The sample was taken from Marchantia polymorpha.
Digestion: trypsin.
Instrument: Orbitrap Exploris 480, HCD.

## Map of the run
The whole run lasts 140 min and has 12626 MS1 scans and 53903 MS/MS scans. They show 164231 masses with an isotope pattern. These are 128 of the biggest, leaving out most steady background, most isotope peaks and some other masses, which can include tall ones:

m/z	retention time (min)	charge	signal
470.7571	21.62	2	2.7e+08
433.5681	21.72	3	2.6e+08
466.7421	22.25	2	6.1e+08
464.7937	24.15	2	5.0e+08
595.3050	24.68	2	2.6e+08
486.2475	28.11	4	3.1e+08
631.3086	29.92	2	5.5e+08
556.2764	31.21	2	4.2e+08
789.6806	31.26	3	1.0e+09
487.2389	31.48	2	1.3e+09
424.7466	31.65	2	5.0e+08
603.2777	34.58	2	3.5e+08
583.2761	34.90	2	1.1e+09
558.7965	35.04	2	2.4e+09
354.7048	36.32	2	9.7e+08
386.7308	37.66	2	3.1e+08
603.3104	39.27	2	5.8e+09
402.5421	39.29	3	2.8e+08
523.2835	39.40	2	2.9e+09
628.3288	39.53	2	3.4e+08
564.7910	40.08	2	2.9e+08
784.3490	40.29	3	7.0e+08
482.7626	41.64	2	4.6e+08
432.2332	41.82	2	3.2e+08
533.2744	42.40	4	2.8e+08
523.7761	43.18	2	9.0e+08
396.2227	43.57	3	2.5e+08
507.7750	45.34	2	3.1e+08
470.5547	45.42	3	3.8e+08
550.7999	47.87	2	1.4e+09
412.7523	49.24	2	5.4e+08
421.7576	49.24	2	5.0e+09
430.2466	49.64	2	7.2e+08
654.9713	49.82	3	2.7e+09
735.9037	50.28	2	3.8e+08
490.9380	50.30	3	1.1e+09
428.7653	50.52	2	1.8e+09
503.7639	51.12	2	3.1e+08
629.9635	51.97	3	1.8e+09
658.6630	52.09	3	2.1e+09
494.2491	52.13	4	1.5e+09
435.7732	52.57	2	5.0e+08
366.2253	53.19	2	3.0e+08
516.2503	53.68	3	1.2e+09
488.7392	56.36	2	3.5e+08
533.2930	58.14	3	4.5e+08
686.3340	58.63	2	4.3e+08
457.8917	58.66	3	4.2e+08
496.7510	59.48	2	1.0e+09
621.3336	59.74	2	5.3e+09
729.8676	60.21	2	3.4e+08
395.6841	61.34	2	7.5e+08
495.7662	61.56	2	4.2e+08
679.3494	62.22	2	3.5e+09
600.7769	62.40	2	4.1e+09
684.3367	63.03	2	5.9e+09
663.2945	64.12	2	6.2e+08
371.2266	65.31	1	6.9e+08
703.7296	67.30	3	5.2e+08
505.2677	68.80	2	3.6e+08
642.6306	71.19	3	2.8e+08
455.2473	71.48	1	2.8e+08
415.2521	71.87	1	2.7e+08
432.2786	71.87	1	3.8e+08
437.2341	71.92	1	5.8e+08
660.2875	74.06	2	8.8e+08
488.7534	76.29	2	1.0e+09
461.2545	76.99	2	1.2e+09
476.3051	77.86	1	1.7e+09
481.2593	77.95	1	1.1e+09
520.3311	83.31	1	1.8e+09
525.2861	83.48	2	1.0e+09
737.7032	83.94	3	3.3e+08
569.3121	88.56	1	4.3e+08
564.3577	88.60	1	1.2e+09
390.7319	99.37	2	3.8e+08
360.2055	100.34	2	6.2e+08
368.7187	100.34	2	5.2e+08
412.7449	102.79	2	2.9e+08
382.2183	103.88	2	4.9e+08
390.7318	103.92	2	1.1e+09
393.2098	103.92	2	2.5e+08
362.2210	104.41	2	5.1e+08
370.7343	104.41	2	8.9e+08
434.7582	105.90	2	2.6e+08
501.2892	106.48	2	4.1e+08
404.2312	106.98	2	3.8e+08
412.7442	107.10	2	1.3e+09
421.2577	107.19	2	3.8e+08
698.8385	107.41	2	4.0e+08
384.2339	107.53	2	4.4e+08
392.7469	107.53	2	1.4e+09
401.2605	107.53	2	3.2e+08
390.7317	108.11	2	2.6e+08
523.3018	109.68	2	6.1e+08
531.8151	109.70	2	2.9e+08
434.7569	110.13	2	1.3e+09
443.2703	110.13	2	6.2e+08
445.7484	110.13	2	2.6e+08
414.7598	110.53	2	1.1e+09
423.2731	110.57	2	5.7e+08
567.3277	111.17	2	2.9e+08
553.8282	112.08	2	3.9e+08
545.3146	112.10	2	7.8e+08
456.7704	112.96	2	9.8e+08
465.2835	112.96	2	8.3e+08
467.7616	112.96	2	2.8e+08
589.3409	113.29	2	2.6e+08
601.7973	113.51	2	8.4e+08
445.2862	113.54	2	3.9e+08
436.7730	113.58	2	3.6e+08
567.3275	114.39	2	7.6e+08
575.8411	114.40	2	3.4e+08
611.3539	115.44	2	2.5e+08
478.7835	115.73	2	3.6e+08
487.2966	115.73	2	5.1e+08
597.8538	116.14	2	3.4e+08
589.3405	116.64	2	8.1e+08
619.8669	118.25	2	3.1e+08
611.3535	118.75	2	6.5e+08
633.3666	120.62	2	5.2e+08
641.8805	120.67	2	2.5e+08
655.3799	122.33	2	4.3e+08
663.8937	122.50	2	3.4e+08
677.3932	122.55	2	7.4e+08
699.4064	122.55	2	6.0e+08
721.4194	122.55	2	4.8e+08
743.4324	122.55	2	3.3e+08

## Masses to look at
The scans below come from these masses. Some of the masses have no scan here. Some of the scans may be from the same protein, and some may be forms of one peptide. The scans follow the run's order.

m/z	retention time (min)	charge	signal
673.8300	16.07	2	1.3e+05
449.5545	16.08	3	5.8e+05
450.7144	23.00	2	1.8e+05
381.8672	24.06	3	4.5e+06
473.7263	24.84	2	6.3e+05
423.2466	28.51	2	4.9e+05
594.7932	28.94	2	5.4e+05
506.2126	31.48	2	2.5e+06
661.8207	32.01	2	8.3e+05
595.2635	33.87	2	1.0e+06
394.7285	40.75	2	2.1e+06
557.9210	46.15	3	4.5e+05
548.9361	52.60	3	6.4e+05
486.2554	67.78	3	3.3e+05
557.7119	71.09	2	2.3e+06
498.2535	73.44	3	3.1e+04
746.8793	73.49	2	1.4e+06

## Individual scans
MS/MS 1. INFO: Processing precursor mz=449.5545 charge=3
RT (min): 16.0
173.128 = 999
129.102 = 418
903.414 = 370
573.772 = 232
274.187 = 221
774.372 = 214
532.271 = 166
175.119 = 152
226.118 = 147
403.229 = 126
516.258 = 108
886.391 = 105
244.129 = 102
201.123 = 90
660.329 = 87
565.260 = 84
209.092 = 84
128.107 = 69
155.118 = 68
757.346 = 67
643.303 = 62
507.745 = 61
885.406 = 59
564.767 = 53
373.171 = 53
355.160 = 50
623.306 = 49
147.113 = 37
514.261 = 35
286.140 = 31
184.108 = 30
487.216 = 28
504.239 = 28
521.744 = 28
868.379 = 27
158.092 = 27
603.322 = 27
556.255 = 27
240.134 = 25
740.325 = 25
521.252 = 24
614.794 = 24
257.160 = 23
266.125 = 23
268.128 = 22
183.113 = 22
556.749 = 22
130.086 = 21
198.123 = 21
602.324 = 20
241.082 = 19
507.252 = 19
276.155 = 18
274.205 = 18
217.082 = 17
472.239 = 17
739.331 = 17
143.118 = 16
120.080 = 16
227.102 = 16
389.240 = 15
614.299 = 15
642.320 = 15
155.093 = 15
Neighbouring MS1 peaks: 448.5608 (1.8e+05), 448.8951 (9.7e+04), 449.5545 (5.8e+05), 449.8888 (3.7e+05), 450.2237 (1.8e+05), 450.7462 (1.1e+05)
Interpreted peaks:
  175.119 y1
  274.187 y2
  403.229 y3
  532.271 y4
  660.329 y5
  774.372 y6
  903.414 y7
  516.258 y8(2+)
  573.772 y9(2+)
  623.306 y10(2+)
  201.123 b2
  158.092 y1-NH3
  257.160 y2-NH3
  514.261 y4-H2O
  642.320 y5-H2O
  643.303 y5-NH3
  757.346 y6-NH3
  885.406 y7-H2O
  886.391 y7-NH3
  507.252 y8-H2O(2+)
  507.745 y8-NH3(2+)
  564.767 y9-H2O(2+)
  565.260 y9-NH3(2+)
  614.299 y10-H2O(2+)
  614.794 y10-NH3(2+)
  183.113 b2-H2O
  556.255 b5-NH3
  173.128 a2
  244.129 internal DK
  355.160 internal DKE-H2O
  373.171 internal DKE
  472.239 internal VDKE
  487.216 internal DKEN
Proposed peptide: TVDKENQEEVR, 0.99
Source protein: RAF-like serine/threonine-protein kinase PRAF (PRAF, A0A2R6XIK6)

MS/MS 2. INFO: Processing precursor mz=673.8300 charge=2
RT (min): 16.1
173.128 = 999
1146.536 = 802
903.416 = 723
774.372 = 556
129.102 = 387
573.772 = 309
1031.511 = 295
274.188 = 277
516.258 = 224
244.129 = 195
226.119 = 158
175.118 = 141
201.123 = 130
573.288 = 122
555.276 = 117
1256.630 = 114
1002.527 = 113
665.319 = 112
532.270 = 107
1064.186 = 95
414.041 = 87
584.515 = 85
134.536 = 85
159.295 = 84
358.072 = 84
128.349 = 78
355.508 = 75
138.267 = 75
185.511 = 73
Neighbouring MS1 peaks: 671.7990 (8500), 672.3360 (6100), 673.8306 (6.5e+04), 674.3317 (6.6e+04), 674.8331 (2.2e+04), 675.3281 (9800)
Same neutral mass as scan 1, in a different charge state and at about the same time. Recurring here: that scan's b2, y1, y2, y4, y6, y7, y8(2+) and y9(2+).
Interpreted peaks:
  175.118 y1
  274.188 y2
  532.270 y4
  774.372 y6
  903.416 y7
  1031.511 y8
  516.258 y8(2+)
  1146.536 y9
  573.772 y9(2+)
  201.123 b2
  573.288 b5
  555.276 b5-H2O
  173.128 a2
  665.319 precursor-NH3(2+)
  244.129 internal DK
Proposed peptide: TVDKENQEEVR, 0.99
Source protein: RAF-like serine/threonine-protein kinase PRAF (PRAF, A0A2R6XIK6)

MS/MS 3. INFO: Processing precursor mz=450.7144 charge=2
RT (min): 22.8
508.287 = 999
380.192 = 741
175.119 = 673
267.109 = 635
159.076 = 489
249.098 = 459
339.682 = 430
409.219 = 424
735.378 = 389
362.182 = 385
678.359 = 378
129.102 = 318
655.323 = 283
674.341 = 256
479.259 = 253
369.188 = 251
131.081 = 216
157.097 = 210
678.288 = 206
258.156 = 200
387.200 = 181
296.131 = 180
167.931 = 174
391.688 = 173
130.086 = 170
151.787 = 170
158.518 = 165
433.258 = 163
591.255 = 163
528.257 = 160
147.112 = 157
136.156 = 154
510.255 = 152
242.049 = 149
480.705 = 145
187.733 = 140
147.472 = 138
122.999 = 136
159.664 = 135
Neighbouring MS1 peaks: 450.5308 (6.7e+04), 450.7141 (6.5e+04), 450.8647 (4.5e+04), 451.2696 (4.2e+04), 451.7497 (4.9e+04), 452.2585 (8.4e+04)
Interpreted peaks:
  175.119 y1
  409.219 y3
  508.287 y4
  655.323 y5
  159.076 b2
  678.359 y6-CH4SO
  735.378 y7-CH4SO
  131.081 a2
Proposed peptide: TGSM(ox)VAYR, 0.85; something else, 0.15
Source protein: Altered inheritance of mitochondria protein 24, mitochondrial (Mp_4g15130, A0AAF6BA37)

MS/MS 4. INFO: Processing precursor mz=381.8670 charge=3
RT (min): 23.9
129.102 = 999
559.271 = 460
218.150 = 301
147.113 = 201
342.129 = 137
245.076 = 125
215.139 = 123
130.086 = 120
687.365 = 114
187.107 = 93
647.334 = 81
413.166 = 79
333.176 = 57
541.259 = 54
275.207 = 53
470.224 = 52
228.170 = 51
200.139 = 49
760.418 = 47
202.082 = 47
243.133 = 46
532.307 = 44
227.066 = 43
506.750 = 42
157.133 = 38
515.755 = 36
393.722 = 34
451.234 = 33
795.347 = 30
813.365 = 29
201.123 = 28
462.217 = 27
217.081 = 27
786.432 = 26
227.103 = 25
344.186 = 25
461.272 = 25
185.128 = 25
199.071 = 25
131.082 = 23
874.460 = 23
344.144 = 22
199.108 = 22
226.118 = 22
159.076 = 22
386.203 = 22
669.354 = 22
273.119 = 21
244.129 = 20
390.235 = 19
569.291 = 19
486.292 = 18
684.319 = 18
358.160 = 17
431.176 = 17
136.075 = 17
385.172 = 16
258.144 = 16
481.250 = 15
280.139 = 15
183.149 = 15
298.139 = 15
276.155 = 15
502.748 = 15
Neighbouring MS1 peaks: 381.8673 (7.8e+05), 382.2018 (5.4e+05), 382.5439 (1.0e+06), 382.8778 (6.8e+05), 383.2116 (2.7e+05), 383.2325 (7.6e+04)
Interpreted peaks:
  147.113 y1
  218.150 y2
  333.176 y3
  462.217 y4
  559.271 y5
  280.139 y5(2+)
  687.365 y6
  344.186 y6(2+)
  786.432 y7
  393.722 y7(2+)
  451.234 y8(2+)
  515.755 y9(2+)
  243.133 b2
  358.160 b3
  129.102 y1-H2O
  130.086 y1-NH3
  200.139 y2-H2O
  201.123 y2-NH3
  541.259 y5-H2O
  669.354 y6-H2O
  506.750 y9-H2O(2+)
  215.139 a2
  199.108 internal PE-CO
  217.081 internal ED-CO
  227.066 internal ED-H2O
  227.103 internal PE
  228.170 internal VK
  245.076 internal ED
  342.129 internal PED
  344.144 internal EDV
  413.166 internal PEDA
  470.224 internal KPED
Proposed peptide: IEDVKPEDAK, 0.99
Source protein: Transmembrane 9 superfamily member (AXG93_2727s1220, A0A176VEY2)
Probable co-eluting peptide: IASNLDAADKK/3 at m/z 382.54, with b2 185.128, y2 275.207, b4 386.203, y3 390.235, y4 461.272, y5 532.307, y6 647.334, y7 760.418, y8 874.460

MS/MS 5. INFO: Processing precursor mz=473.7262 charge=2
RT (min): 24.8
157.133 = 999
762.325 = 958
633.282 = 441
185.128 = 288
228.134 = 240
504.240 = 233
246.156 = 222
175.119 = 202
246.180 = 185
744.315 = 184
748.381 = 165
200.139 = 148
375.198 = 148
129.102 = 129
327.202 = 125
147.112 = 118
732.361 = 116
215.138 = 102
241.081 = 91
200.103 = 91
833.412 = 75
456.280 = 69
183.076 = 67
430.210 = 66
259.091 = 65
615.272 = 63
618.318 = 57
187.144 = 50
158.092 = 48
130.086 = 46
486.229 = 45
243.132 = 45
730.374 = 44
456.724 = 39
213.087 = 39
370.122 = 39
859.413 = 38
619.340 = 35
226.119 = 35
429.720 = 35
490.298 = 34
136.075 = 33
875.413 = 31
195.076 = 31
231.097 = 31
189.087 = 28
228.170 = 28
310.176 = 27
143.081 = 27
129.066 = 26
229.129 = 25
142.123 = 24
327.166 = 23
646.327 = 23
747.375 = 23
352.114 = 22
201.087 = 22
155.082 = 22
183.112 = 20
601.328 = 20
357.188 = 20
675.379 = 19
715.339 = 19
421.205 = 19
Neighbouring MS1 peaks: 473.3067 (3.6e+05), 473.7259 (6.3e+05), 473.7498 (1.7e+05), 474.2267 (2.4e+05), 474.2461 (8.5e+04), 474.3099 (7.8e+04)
Interpreted peaks:
  175.119 y1
  246.156 y2
  375.198 y3
  504.240 y4
  633.282 y5
  762.325 y6
  875.413 y7
  185.128 b2
  158.092 y1-NH3
  229.129 y2-NH3
  357.188 y3-H2O
  486.229 y4-H2O
  615.272 y5-H2O
  744.315 y6-H2O
  157.133 a2
  183.076 internal EA-H2O
  201.087 internal EA
  215.138 internal LE-CO
  231.097 internal EE-CO
  241.081 internal EE-H2O
  243.132 internal LE
  259.091 internal EE
Proposed peptide: ALEEEEAR, 0.99
Source protein: RAF-like serine/threonine-protein kinase PRAF (PRAF, A0A2R6XIK6)

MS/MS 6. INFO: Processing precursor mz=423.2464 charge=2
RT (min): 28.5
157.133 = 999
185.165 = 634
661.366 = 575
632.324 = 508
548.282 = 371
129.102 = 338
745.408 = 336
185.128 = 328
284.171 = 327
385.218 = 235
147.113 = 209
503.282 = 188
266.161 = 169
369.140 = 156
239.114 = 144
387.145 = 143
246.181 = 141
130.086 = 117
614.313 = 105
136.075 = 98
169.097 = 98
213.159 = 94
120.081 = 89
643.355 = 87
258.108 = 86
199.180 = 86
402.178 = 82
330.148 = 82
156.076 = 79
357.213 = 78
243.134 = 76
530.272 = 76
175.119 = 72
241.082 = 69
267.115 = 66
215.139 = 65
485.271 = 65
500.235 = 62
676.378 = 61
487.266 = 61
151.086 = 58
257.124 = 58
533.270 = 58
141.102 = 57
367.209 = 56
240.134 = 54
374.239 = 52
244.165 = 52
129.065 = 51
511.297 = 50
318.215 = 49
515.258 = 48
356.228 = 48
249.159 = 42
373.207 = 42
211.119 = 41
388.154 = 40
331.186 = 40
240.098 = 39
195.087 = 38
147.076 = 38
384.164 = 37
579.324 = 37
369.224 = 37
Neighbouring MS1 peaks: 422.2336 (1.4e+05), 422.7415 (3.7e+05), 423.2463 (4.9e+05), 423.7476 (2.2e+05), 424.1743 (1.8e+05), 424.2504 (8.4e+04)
Interpreted peaks:
  147.113 y1
  284.171 y2
  385.218 y3
  548.282 y4
  661.366 y5
  331.186 y5(2+)
  185.128 b2
  129.102 y1-H2O
  130.086 y1-NH3
  266.161 y2-H2O
  367.209 y3-H2O
  530.272 y4-H2O
  643.355 y5-H2O
  157.133 a2
  211.119 internal TH-CO
  239.114 internal TH
  384.164 internal YTH-H2O
  402.178 internal YTH
  515.258 internal LYTH
  136.075 immonium Y
Proposed peptide: ALLYTHK, 0.90
Source protein: Transmembrane 9 superfamily member (AXG93_2727s1220, A0A176VEY2)

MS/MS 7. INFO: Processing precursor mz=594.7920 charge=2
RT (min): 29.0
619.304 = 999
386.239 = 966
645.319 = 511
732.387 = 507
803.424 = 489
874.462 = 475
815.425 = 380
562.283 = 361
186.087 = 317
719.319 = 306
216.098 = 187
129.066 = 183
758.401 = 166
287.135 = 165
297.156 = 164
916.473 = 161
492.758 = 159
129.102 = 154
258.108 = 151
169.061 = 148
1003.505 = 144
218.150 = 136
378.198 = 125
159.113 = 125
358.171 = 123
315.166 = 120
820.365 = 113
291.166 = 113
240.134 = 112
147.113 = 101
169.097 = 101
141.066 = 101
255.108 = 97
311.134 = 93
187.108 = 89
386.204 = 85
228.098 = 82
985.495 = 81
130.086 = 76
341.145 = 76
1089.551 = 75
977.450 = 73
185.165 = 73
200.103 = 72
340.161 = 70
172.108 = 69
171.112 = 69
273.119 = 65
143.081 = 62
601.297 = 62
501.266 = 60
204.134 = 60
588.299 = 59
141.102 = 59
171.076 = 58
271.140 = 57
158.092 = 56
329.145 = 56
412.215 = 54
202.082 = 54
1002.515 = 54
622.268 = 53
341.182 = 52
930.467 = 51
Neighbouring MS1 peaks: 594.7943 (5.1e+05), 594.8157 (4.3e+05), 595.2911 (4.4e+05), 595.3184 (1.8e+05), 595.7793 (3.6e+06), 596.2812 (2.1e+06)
Interpreted peaks:
  147.113 y1
  218.150 y2
  386.239 y4
  501.266 y5
  588.299 y6
  645.319 y7
  758.401 y8
  815.425 y9
  916.473 y10
  1003.505 y11
  186.087 b2
  273.119 b3
  601.297 b7
  129.102 y1-H2O
  130.086 y1-NH3
  985.495 y11-H2O
  169.061 b2-NH3
  255.108 b3-H2O
  158.092 a2
  240.134 internal PAA
  315.166 internal GLGS
Proposed peptide: ANSTGLGSDPAAK, 0.90
Source protein: RAF-like serine/threonine-protein kinase PRAF (PRAF, A0A2R6XIK6)
Probable co-eluting peptide: GAELTPSGSEDK/2 at m/z 595.78, with b2 129.066, b3 258.108, y6 622.268, y7 719.319, y8 820.365

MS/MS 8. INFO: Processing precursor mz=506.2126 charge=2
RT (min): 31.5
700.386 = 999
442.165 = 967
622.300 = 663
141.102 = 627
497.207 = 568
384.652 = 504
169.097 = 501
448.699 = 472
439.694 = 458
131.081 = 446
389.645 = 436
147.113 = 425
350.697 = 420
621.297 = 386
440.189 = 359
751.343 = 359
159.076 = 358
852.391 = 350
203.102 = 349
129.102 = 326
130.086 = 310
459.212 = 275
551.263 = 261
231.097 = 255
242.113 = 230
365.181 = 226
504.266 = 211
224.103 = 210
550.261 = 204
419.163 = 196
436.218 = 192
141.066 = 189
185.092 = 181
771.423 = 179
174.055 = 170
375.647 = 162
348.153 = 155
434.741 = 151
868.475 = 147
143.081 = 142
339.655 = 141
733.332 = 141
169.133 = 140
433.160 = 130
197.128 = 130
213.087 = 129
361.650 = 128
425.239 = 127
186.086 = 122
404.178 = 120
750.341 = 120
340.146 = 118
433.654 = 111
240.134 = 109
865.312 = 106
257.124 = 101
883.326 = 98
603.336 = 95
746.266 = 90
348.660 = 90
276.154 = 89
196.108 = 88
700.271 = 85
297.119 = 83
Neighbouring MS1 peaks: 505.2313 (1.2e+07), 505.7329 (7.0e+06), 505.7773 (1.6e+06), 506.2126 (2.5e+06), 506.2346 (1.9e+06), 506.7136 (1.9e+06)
Interpreted peaks: none
Proposed peptide: not identified

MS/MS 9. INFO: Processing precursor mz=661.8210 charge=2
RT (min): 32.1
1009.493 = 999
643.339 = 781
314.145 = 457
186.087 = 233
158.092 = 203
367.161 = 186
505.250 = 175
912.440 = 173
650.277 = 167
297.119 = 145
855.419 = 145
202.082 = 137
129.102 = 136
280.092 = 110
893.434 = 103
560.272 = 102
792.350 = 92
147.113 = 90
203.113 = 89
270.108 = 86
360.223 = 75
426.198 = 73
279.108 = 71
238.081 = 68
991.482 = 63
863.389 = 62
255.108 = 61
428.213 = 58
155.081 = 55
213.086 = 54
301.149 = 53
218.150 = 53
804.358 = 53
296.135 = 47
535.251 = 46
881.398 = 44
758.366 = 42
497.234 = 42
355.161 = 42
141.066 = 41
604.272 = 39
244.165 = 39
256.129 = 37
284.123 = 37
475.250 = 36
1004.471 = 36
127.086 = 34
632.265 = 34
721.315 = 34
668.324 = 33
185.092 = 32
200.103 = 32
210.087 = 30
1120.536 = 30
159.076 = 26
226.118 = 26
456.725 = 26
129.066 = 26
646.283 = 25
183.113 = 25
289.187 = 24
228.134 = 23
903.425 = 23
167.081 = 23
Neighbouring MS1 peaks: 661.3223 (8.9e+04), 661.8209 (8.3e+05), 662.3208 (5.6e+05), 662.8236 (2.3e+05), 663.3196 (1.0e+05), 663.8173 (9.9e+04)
Interpreted peaks:
  147.113 y1
  218.150 y2
  289.187 y3
  360.223 y4
  475.250 y5
  643.339 y7
  758.366 y8
  855.419 y9
  428.213 y9(2+)
  912.440 y10
  456.725 y10(2+)
  1009.493 y11
  505.250 y11(2+)
  186.087 b2
  314.145 b3
  129.102 y1-H2O
  991.482 y11-H2O
  560.272 y12-H2O(2+)
  296.135 b3-H2O
  297.119 b3-NH3
  158.092 a2
  127.086 internal PG-CO
  155.081 internal PG
  185.092 internal PD-CO
  200.103 internal AQ
  213.086 internal PD
  226.118 internal QP
  270.108 internal GPD
  284.123 internal DPA
  355.161 internal PADA
  367.161 internal PGPD
  426.198 internal PADAA
  497.234 internal PADAAA
  535.251 internal PGPDPA
Proposed peptide: NAQPGPDPADAAAK, 0.99
Source protein: Transmembrane protein 135 N-terminal domain-containing protein (AXG93_4461s1160, A0A176WPV3)

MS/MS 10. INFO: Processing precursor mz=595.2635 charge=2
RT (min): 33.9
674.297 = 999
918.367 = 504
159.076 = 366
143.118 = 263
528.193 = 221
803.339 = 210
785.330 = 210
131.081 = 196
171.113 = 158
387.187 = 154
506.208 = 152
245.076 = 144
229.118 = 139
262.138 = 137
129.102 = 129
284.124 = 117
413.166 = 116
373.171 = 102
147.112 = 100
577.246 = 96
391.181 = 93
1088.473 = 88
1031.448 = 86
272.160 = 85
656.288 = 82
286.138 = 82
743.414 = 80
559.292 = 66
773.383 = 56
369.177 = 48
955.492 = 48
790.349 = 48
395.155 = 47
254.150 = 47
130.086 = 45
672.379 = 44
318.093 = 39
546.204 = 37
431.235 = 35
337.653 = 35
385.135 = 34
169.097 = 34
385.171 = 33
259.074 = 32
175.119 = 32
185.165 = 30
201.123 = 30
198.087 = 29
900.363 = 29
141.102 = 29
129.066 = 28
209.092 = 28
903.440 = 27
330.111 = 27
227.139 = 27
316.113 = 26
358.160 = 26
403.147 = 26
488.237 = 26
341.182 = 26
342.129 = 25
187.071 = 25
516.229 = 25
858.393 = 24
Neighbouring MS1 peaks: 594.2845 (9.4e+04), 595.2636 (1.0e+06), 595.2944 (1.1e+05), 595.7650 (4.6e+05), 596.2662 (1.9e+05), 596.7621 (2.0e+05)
Interpreted peaks:
  147.112 y1
  262.138 y2
  391.181 y3
  506.208 y4
  577.246 y5
  674.297 y6
  337.653 y6(2+)
  803.339 y7
  918.367 y8
  1031.448 y9
  1088.473 y10
  159.076 b2
  272.160 b3
  387.187 b4
  516.229 b5
  129.102 y1-H2O
  130.086 y1-NH3
  373.171 y3-H2O
  656.288 y6-H2O
  785.330 y7-H2O
  900.363 y8-H2O
  254.150 b3-H2O
  369.177 b4-H2O
  131.081 a2
  488.237 a5
  141.102 internal PA-CO
  143.118 internal GL-CO
  169.097 internal PA
  171.113 internal GL
  187.071 internal AD
  201.123 internal LD-CO
  229.118 internal LD
  245.076 internal DE
  284.124 internal PAD
  286.138 internal GLD
  316.113 internal ADE
  342.129 internal DEP
  358.160 internal LDE
  413.166 internal DEPA
  528.193 internal PADED
Proposed peptide: TGLDEPADEDK, 0.99
Source protein: RAF-like serine/threonine-protein kinase PRAF (PRAF, A0A2R6XIK6)

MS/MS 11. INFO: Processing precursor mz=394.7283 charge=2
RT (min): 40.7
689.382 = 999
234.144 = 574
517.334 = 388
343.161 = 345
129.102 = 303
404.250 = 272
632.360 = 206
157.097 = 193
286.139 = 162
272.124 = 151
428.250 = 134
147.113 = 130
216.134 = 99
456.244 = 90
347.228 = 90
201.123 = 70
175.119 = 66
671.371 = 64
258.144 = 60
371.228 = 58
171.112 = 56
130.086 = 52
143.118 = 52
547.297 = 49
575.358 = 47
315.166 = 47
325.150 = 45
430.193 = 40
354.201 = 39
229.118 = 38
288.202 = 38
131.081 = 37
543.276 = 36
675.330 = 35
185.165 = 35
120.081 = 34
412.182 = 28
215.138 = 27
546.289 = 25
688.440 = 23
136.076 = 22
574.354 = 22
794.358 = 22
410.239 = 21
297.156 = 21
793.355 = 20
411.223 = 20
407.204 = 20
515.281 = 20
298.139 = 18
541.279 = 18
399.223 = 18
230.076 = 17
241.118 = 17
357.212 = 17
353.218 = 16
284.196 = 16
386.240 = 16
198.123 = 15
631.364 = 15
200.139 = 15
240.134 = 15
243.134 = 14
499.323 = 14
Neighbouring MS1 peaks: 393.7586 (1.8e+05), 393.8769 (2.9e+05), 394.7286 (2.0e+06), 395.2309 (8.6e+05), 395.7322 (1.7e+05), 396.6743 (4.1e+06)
Interpreted peaks:
  147.113 y1
  234.144 y2
  347.228 y3
  404.250 y4
  517.334 y5
  632.360 y6
  689.382 y7
  157.097 b2
  272.124 b3
  130.086 y1-NH3
  216.134 y2-H2O
  386.240 y4-H2O
  499.323 y5-H2O
  671.371 y7-H2O
  129.102 a2
  143.118 internal LG-CO
  171.112 internal LG
  201.123 internal LS
  229.118 internal DL
  240.134 internal GLS-H2O
  258.144 internal GLS
  284.196 internal LGL
  286.139 internal GDL
  343.161 internal GDLG
  371.228 internal LGLS
  399.223 internal DLGL
Proposed peptide: VGDLGLSK, 0.80; VGDLGISK, 0.20
These differ only by I and L, which have the same mass.
Source protein: RAF-like serine/threonine-protein kinase PRAF (PRAF, A0A2R6XIK6)

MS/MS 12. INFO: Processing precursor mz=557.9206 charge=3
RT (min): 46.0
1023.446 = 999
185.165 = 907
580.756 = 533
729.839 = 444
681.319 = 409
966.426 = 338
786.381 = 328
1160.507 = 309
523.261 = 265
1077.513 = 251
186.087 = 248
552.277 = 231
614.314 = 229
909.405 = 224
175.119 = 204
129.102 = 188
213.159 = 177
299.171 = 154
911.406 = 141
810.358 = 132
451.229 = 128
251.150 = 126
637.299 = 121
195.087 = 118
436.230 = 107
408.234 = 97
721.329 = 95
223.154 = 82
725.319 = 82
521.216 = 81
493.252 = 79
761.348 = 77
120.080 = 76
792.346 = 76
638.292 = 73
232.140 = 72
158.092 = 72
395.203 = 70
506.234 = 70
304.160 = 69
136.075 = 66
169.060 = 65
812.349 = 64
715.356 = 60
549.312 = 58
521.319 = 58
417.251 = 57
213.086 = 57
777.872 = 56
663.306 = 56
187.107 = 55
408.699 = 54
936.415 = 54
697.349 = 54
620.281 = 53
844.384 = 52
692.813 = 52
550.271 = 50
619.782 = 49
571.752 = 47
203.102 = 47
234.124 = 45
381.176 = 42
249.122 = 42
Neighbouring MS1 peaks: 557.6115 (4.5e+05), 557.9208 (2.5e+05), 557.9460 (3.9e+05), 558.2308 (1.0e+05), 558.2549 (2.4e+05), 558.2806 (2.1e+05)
Interpreted peaks:
  175.119 y1
  304.160 y2
  451.229 y3
  552.277 y4
  681.319 y5
  810.358 y6
  911.406 y7
  614.314 b6
  761.348 b7
  381.176 b7(2+)
  158.092 y1-NH3
  663.306 y5-H2O
  792.346 y6-H2O
  521.216 y8-NH3(2+)
  697.349 b7-CH4SO
  844.384 b8-H2O
  120.080 immonium F
Proposed peptide: KLDEAGM(ox)TEETFER, 0.99
Source protein: RAF-like serine/threonine-protein kinase PRAF (PRAF, A0A2R6XIK6)

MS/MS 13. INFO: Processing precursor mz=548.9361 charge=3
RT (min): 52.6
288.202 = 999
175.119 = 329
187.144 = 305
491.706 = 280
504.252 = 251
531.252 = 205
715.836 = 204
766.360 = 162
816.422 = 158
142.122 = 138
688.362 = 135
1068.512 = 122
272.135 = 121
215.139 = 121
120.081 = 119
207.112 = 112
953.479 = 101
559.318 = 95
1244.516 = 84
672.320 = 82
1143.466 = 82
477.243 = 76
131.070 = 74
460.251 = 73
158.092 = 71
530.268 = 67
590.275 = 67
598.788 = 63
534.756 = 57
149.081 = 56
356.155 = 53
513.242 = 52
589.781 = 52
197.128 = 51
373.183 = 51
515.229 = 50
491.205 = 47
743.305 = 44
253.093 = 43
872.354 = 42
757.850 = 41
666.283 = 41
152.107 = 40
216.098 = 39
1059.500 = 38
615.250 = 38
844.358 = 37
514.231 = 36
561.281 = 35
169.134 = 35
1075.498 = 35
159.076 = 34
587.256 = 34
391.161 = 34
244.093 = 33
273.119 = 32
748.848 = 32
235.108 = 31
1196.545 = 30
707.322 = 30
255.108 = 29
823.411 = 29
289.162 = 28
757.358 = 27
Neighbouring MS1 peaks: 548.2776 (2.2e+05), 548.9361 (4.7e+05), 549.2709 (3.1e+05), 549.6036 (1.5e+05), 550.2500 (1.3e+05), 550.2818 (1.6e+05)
Interpreted peaks:
  175.119 y1
  288.202 y2
  460.251 y4
  559.318 y5
  688.362 y6
  816.422 y7
  953.479 y8
  477.243 y8(2+)
  1068.512 y9
  534.756 y9(2+)
  598.788 y10(2+)
  672.320 y11(2+)
  715.836 y12(2+)
  766.360 y13(2+)
  215.139 b2
  158.092 y1-NH3
  589.781 y10-H2O(2+)
  590.275 y10-NH3(2+)
  707.322 y12-NH3(2+)
  757.358 y13-H2O(2+)
  757.850 y13-NH3(2+)
  197.128 b2-H2O
  187.144 a2
  207.112 internal SF-CO
  216.098 internal QD-CO
  235.108 internal SF
  244.093 internal QD
  253.093 internal DH
  391.161 internal FQD
  120.081 immonium F
Proposed peptide: ITSFQDHQEVGDIR, 0.99
Source protein: RAF-like serine/threonine-protein kinase PRAF (PRAF, A0A2R6XIK6)

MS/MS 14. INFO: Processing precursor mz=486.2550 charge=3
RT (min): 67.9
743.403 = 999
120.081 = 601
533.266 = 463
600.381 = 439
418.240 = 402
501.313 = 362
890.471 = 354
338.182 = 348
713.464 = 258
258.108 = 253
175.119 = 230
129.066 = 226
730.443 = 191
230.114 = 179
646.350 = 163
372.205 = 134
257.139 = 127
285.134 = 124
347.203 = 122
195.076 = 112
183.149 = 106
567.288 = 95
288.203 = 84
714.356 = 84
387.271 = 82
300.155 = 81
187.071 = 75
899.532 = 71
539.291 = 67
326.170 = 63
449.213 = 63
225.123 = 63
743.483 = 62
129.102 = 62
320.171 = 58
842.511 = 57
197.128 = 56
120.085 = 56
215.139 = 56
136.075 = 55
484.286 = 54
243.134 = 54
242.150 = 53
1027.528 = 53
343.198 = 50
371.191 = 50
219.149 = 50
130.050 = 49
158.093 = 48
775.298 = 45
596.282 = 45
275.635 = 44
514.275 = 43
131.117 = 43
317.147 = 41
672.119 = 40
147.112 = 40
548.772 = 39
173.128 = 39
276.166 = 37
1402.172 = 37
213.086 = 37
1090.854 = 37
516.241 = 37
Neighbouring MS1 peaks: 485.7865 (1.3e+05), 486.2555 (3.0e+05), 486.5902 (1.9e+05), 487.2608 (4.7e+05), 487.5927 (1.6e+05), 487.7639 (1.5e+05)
Interpreted peaks:
  175.119 y1
  276.166 y2
  347.203 y3
  418.240 y4
  533.266 y5
  646.350 y6
  743.403 y7
  372.205 y7(2+)
  890.471 y8
  1027.528 y9
  230.114 b2
  317.147 b3
  567.288 b5
  714.356 b6
  158.093 y1-NH3
  516.241 y5-NH3
  213.086 b2-NH3
  275.635 b5-NH3(2+)
  539.291 a5
  187.071 internal DA
  257.139 internal HF-CO
  258.108 internal DAA
  285.134 internal HF
  300.155 internal LDA
  320.171 internal SLH-H2O
  326.170 internal PLD
  338.182 internal SLH
  371.191 internal LDAA
  120.081 immonium F
Proposed peptide: TQSLHFPLDAATR, 0.99
Source protein: Uncharacterized protein (AXG93_1860s1230, A0A176VEI6)

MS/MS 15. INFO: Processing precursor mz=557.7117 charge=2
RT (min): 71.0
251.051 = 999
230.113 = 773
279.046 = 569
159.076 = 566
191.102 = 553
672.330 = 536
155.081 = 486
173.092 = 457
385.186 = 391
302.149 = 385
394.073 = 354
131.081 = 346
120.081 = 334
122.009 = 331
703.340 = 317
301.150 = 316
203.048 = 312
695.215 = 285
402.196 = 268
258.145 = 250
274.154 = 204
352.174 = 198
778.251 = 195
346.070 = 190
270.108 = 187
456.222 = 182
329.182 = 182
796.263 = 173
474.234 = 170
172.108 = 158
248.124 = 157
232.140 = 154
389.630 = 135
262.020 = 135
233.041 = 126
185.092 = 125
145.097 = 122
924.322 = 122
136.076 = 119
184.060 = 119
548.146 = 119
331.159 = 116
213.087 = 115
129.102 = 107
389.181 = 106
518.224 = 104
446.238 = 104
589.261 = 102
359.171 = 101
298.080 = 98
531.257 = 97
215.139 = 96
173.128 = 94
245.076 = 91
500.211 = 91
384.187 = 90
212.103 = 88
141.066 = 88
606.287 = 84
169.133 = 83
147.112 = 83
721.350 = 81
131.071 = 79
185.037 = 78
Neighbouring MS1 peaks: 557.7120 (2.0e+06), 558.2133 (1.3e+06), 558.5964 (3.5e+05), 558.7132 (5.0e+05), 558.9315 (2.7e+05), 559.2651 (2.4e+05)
Interpreted peaks: none
Proposed peptide: unknown

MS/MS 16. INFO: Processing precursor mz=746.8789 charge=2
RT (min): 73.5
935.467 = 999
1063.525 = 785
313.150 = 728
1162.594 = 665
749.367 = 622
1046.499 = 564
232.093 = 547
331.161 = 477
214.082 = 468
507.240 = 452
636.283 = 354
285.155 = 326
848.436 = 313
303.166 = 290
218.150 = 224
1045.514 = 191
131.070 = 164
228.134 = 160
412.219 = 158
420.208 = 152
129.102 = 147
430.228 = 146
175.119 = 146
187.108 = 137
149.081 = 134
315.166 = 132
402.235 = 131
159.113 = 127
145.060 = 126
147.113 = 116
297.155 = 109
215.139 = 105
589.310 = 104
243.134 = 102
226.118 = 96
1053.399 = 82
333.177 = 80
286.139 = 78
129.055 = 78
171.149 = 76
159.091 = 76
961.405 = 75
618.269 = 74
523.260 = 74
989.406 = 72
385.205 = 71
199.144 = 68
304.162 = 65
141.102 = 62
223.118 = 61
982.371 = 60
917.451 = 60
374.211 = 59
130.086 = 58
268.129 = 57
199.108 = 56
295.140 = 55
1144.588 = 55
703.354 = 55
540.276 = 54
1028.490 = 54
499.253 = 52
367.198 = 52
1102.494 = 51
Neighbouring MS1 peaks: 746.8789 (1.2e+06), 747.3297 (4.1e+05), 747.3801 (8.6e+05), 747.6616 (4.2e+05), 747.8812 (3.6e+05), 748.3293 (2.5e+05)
Interpreted peaks:
  147.113 y1
  218.150 y2
  333.177 y3
  420.208 y4
  507.240 y5
  636.283 y6
  749.367 y7
  848.436 y8
  935.467 y9
  1063.525 y10
  1162.594 y11
  145.060 b2
  232.093 b3
  331.161 b4
  430.228 b5
  129.102 y1-H2O
  130.086 y1-NH3
  315.166 y3-H2O
  618.269 y6-H2O
  917.451 y9-H2O
  1045.514 y10-H2O
  1046.499 y10-NH3
  523.260 y10-H2O(2+)
  1144.588 y11-H2O
  214.082 b3-H2O
  313.150 b4-H2O
  412.219 b5-H2O
  540.276 b6-H2O
  303.166 a4
  402.235 a5
  159.113 internal SV-CO
  171.149 internal VV-CO
  187.108 internal SV
  199.144 internal VV
  215.139 internal LE-CO
  228.134 internal VQ
  243.134 internal LE
Proposed peptide: SGSVVQSVLESSDAK, 0.99
Source protein: RAF-like serine/threonine-protein kinase PRAF (PRAF, A0A2R6XIK6)

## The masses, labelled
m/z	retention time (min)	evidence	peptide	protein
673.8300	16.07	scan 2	TVDKENQEEVR	PRAF
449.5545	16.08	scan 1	TVDKENQEEVR	PRAF
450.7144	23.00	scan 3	TGSM(ox)VAYR	Altered inheritance of mitochondria protein 24, mitochondrial (A0AAF6BA37)
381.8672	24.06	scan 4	IEDVKPEDAK	Transmembrane 9 superfamily member (A0A176VEY2)
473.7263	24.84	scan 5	ALEEEEAR	PRAF
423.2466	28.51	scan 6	ALLYTHK	Transmembrane 9 superfamily member (A0A176VEY2)
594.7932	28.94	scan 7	ANSTGLGSDPAAK	PRAF
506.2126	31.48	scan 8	unassigned	-
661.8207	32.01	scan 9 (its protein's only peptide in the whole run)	NAQPGPDPADAAAK	Transmembrane protein 135 N-terminal domain-containing protein (A0A176WPV3) (rests on one peptide)
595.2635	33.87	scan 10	TGLDEPADEDK	PRAF
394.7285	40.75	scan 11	VGDLGLSK (I or L uncertain)	PRAF
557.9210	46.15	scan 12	KLDEAGM(ox)TEETFER	PRAF
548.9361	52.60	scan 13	ITSFQDHQEVGDIR	PRAF
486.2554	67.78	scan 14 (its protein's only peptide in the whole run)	TQSLHFPLDAATR	Uncharacterized protein (A0A176VEI6) (rests on one peptide)
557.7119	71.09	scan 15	unassigned	-
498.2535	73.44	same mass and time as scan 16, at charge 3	SGSVVQSVLESSDAK	PRAF
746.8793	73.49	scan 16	SGSVVQSVLESSDAK	PRAF

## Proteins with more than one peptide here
- Scans 1, 2, 5, 7, 10, 11, 12, 13 and 16: 8 peptides of RAF-like serine/threonine-protein kinase PRAF (PRAF, A0A2R6XIK6). These scans cover residues 777-790, 854-861, 1246-1260, 1305-1318, 1341-1375 and 1538-1545 of its 1680 residues.
- Scans 4 and 6: 2 peptides of Transmembrane 9 superfamily member (AXG93_2727s1220, A0A176VEY2). These scans cover residues 108-117 and 156-162 of its 593 residues.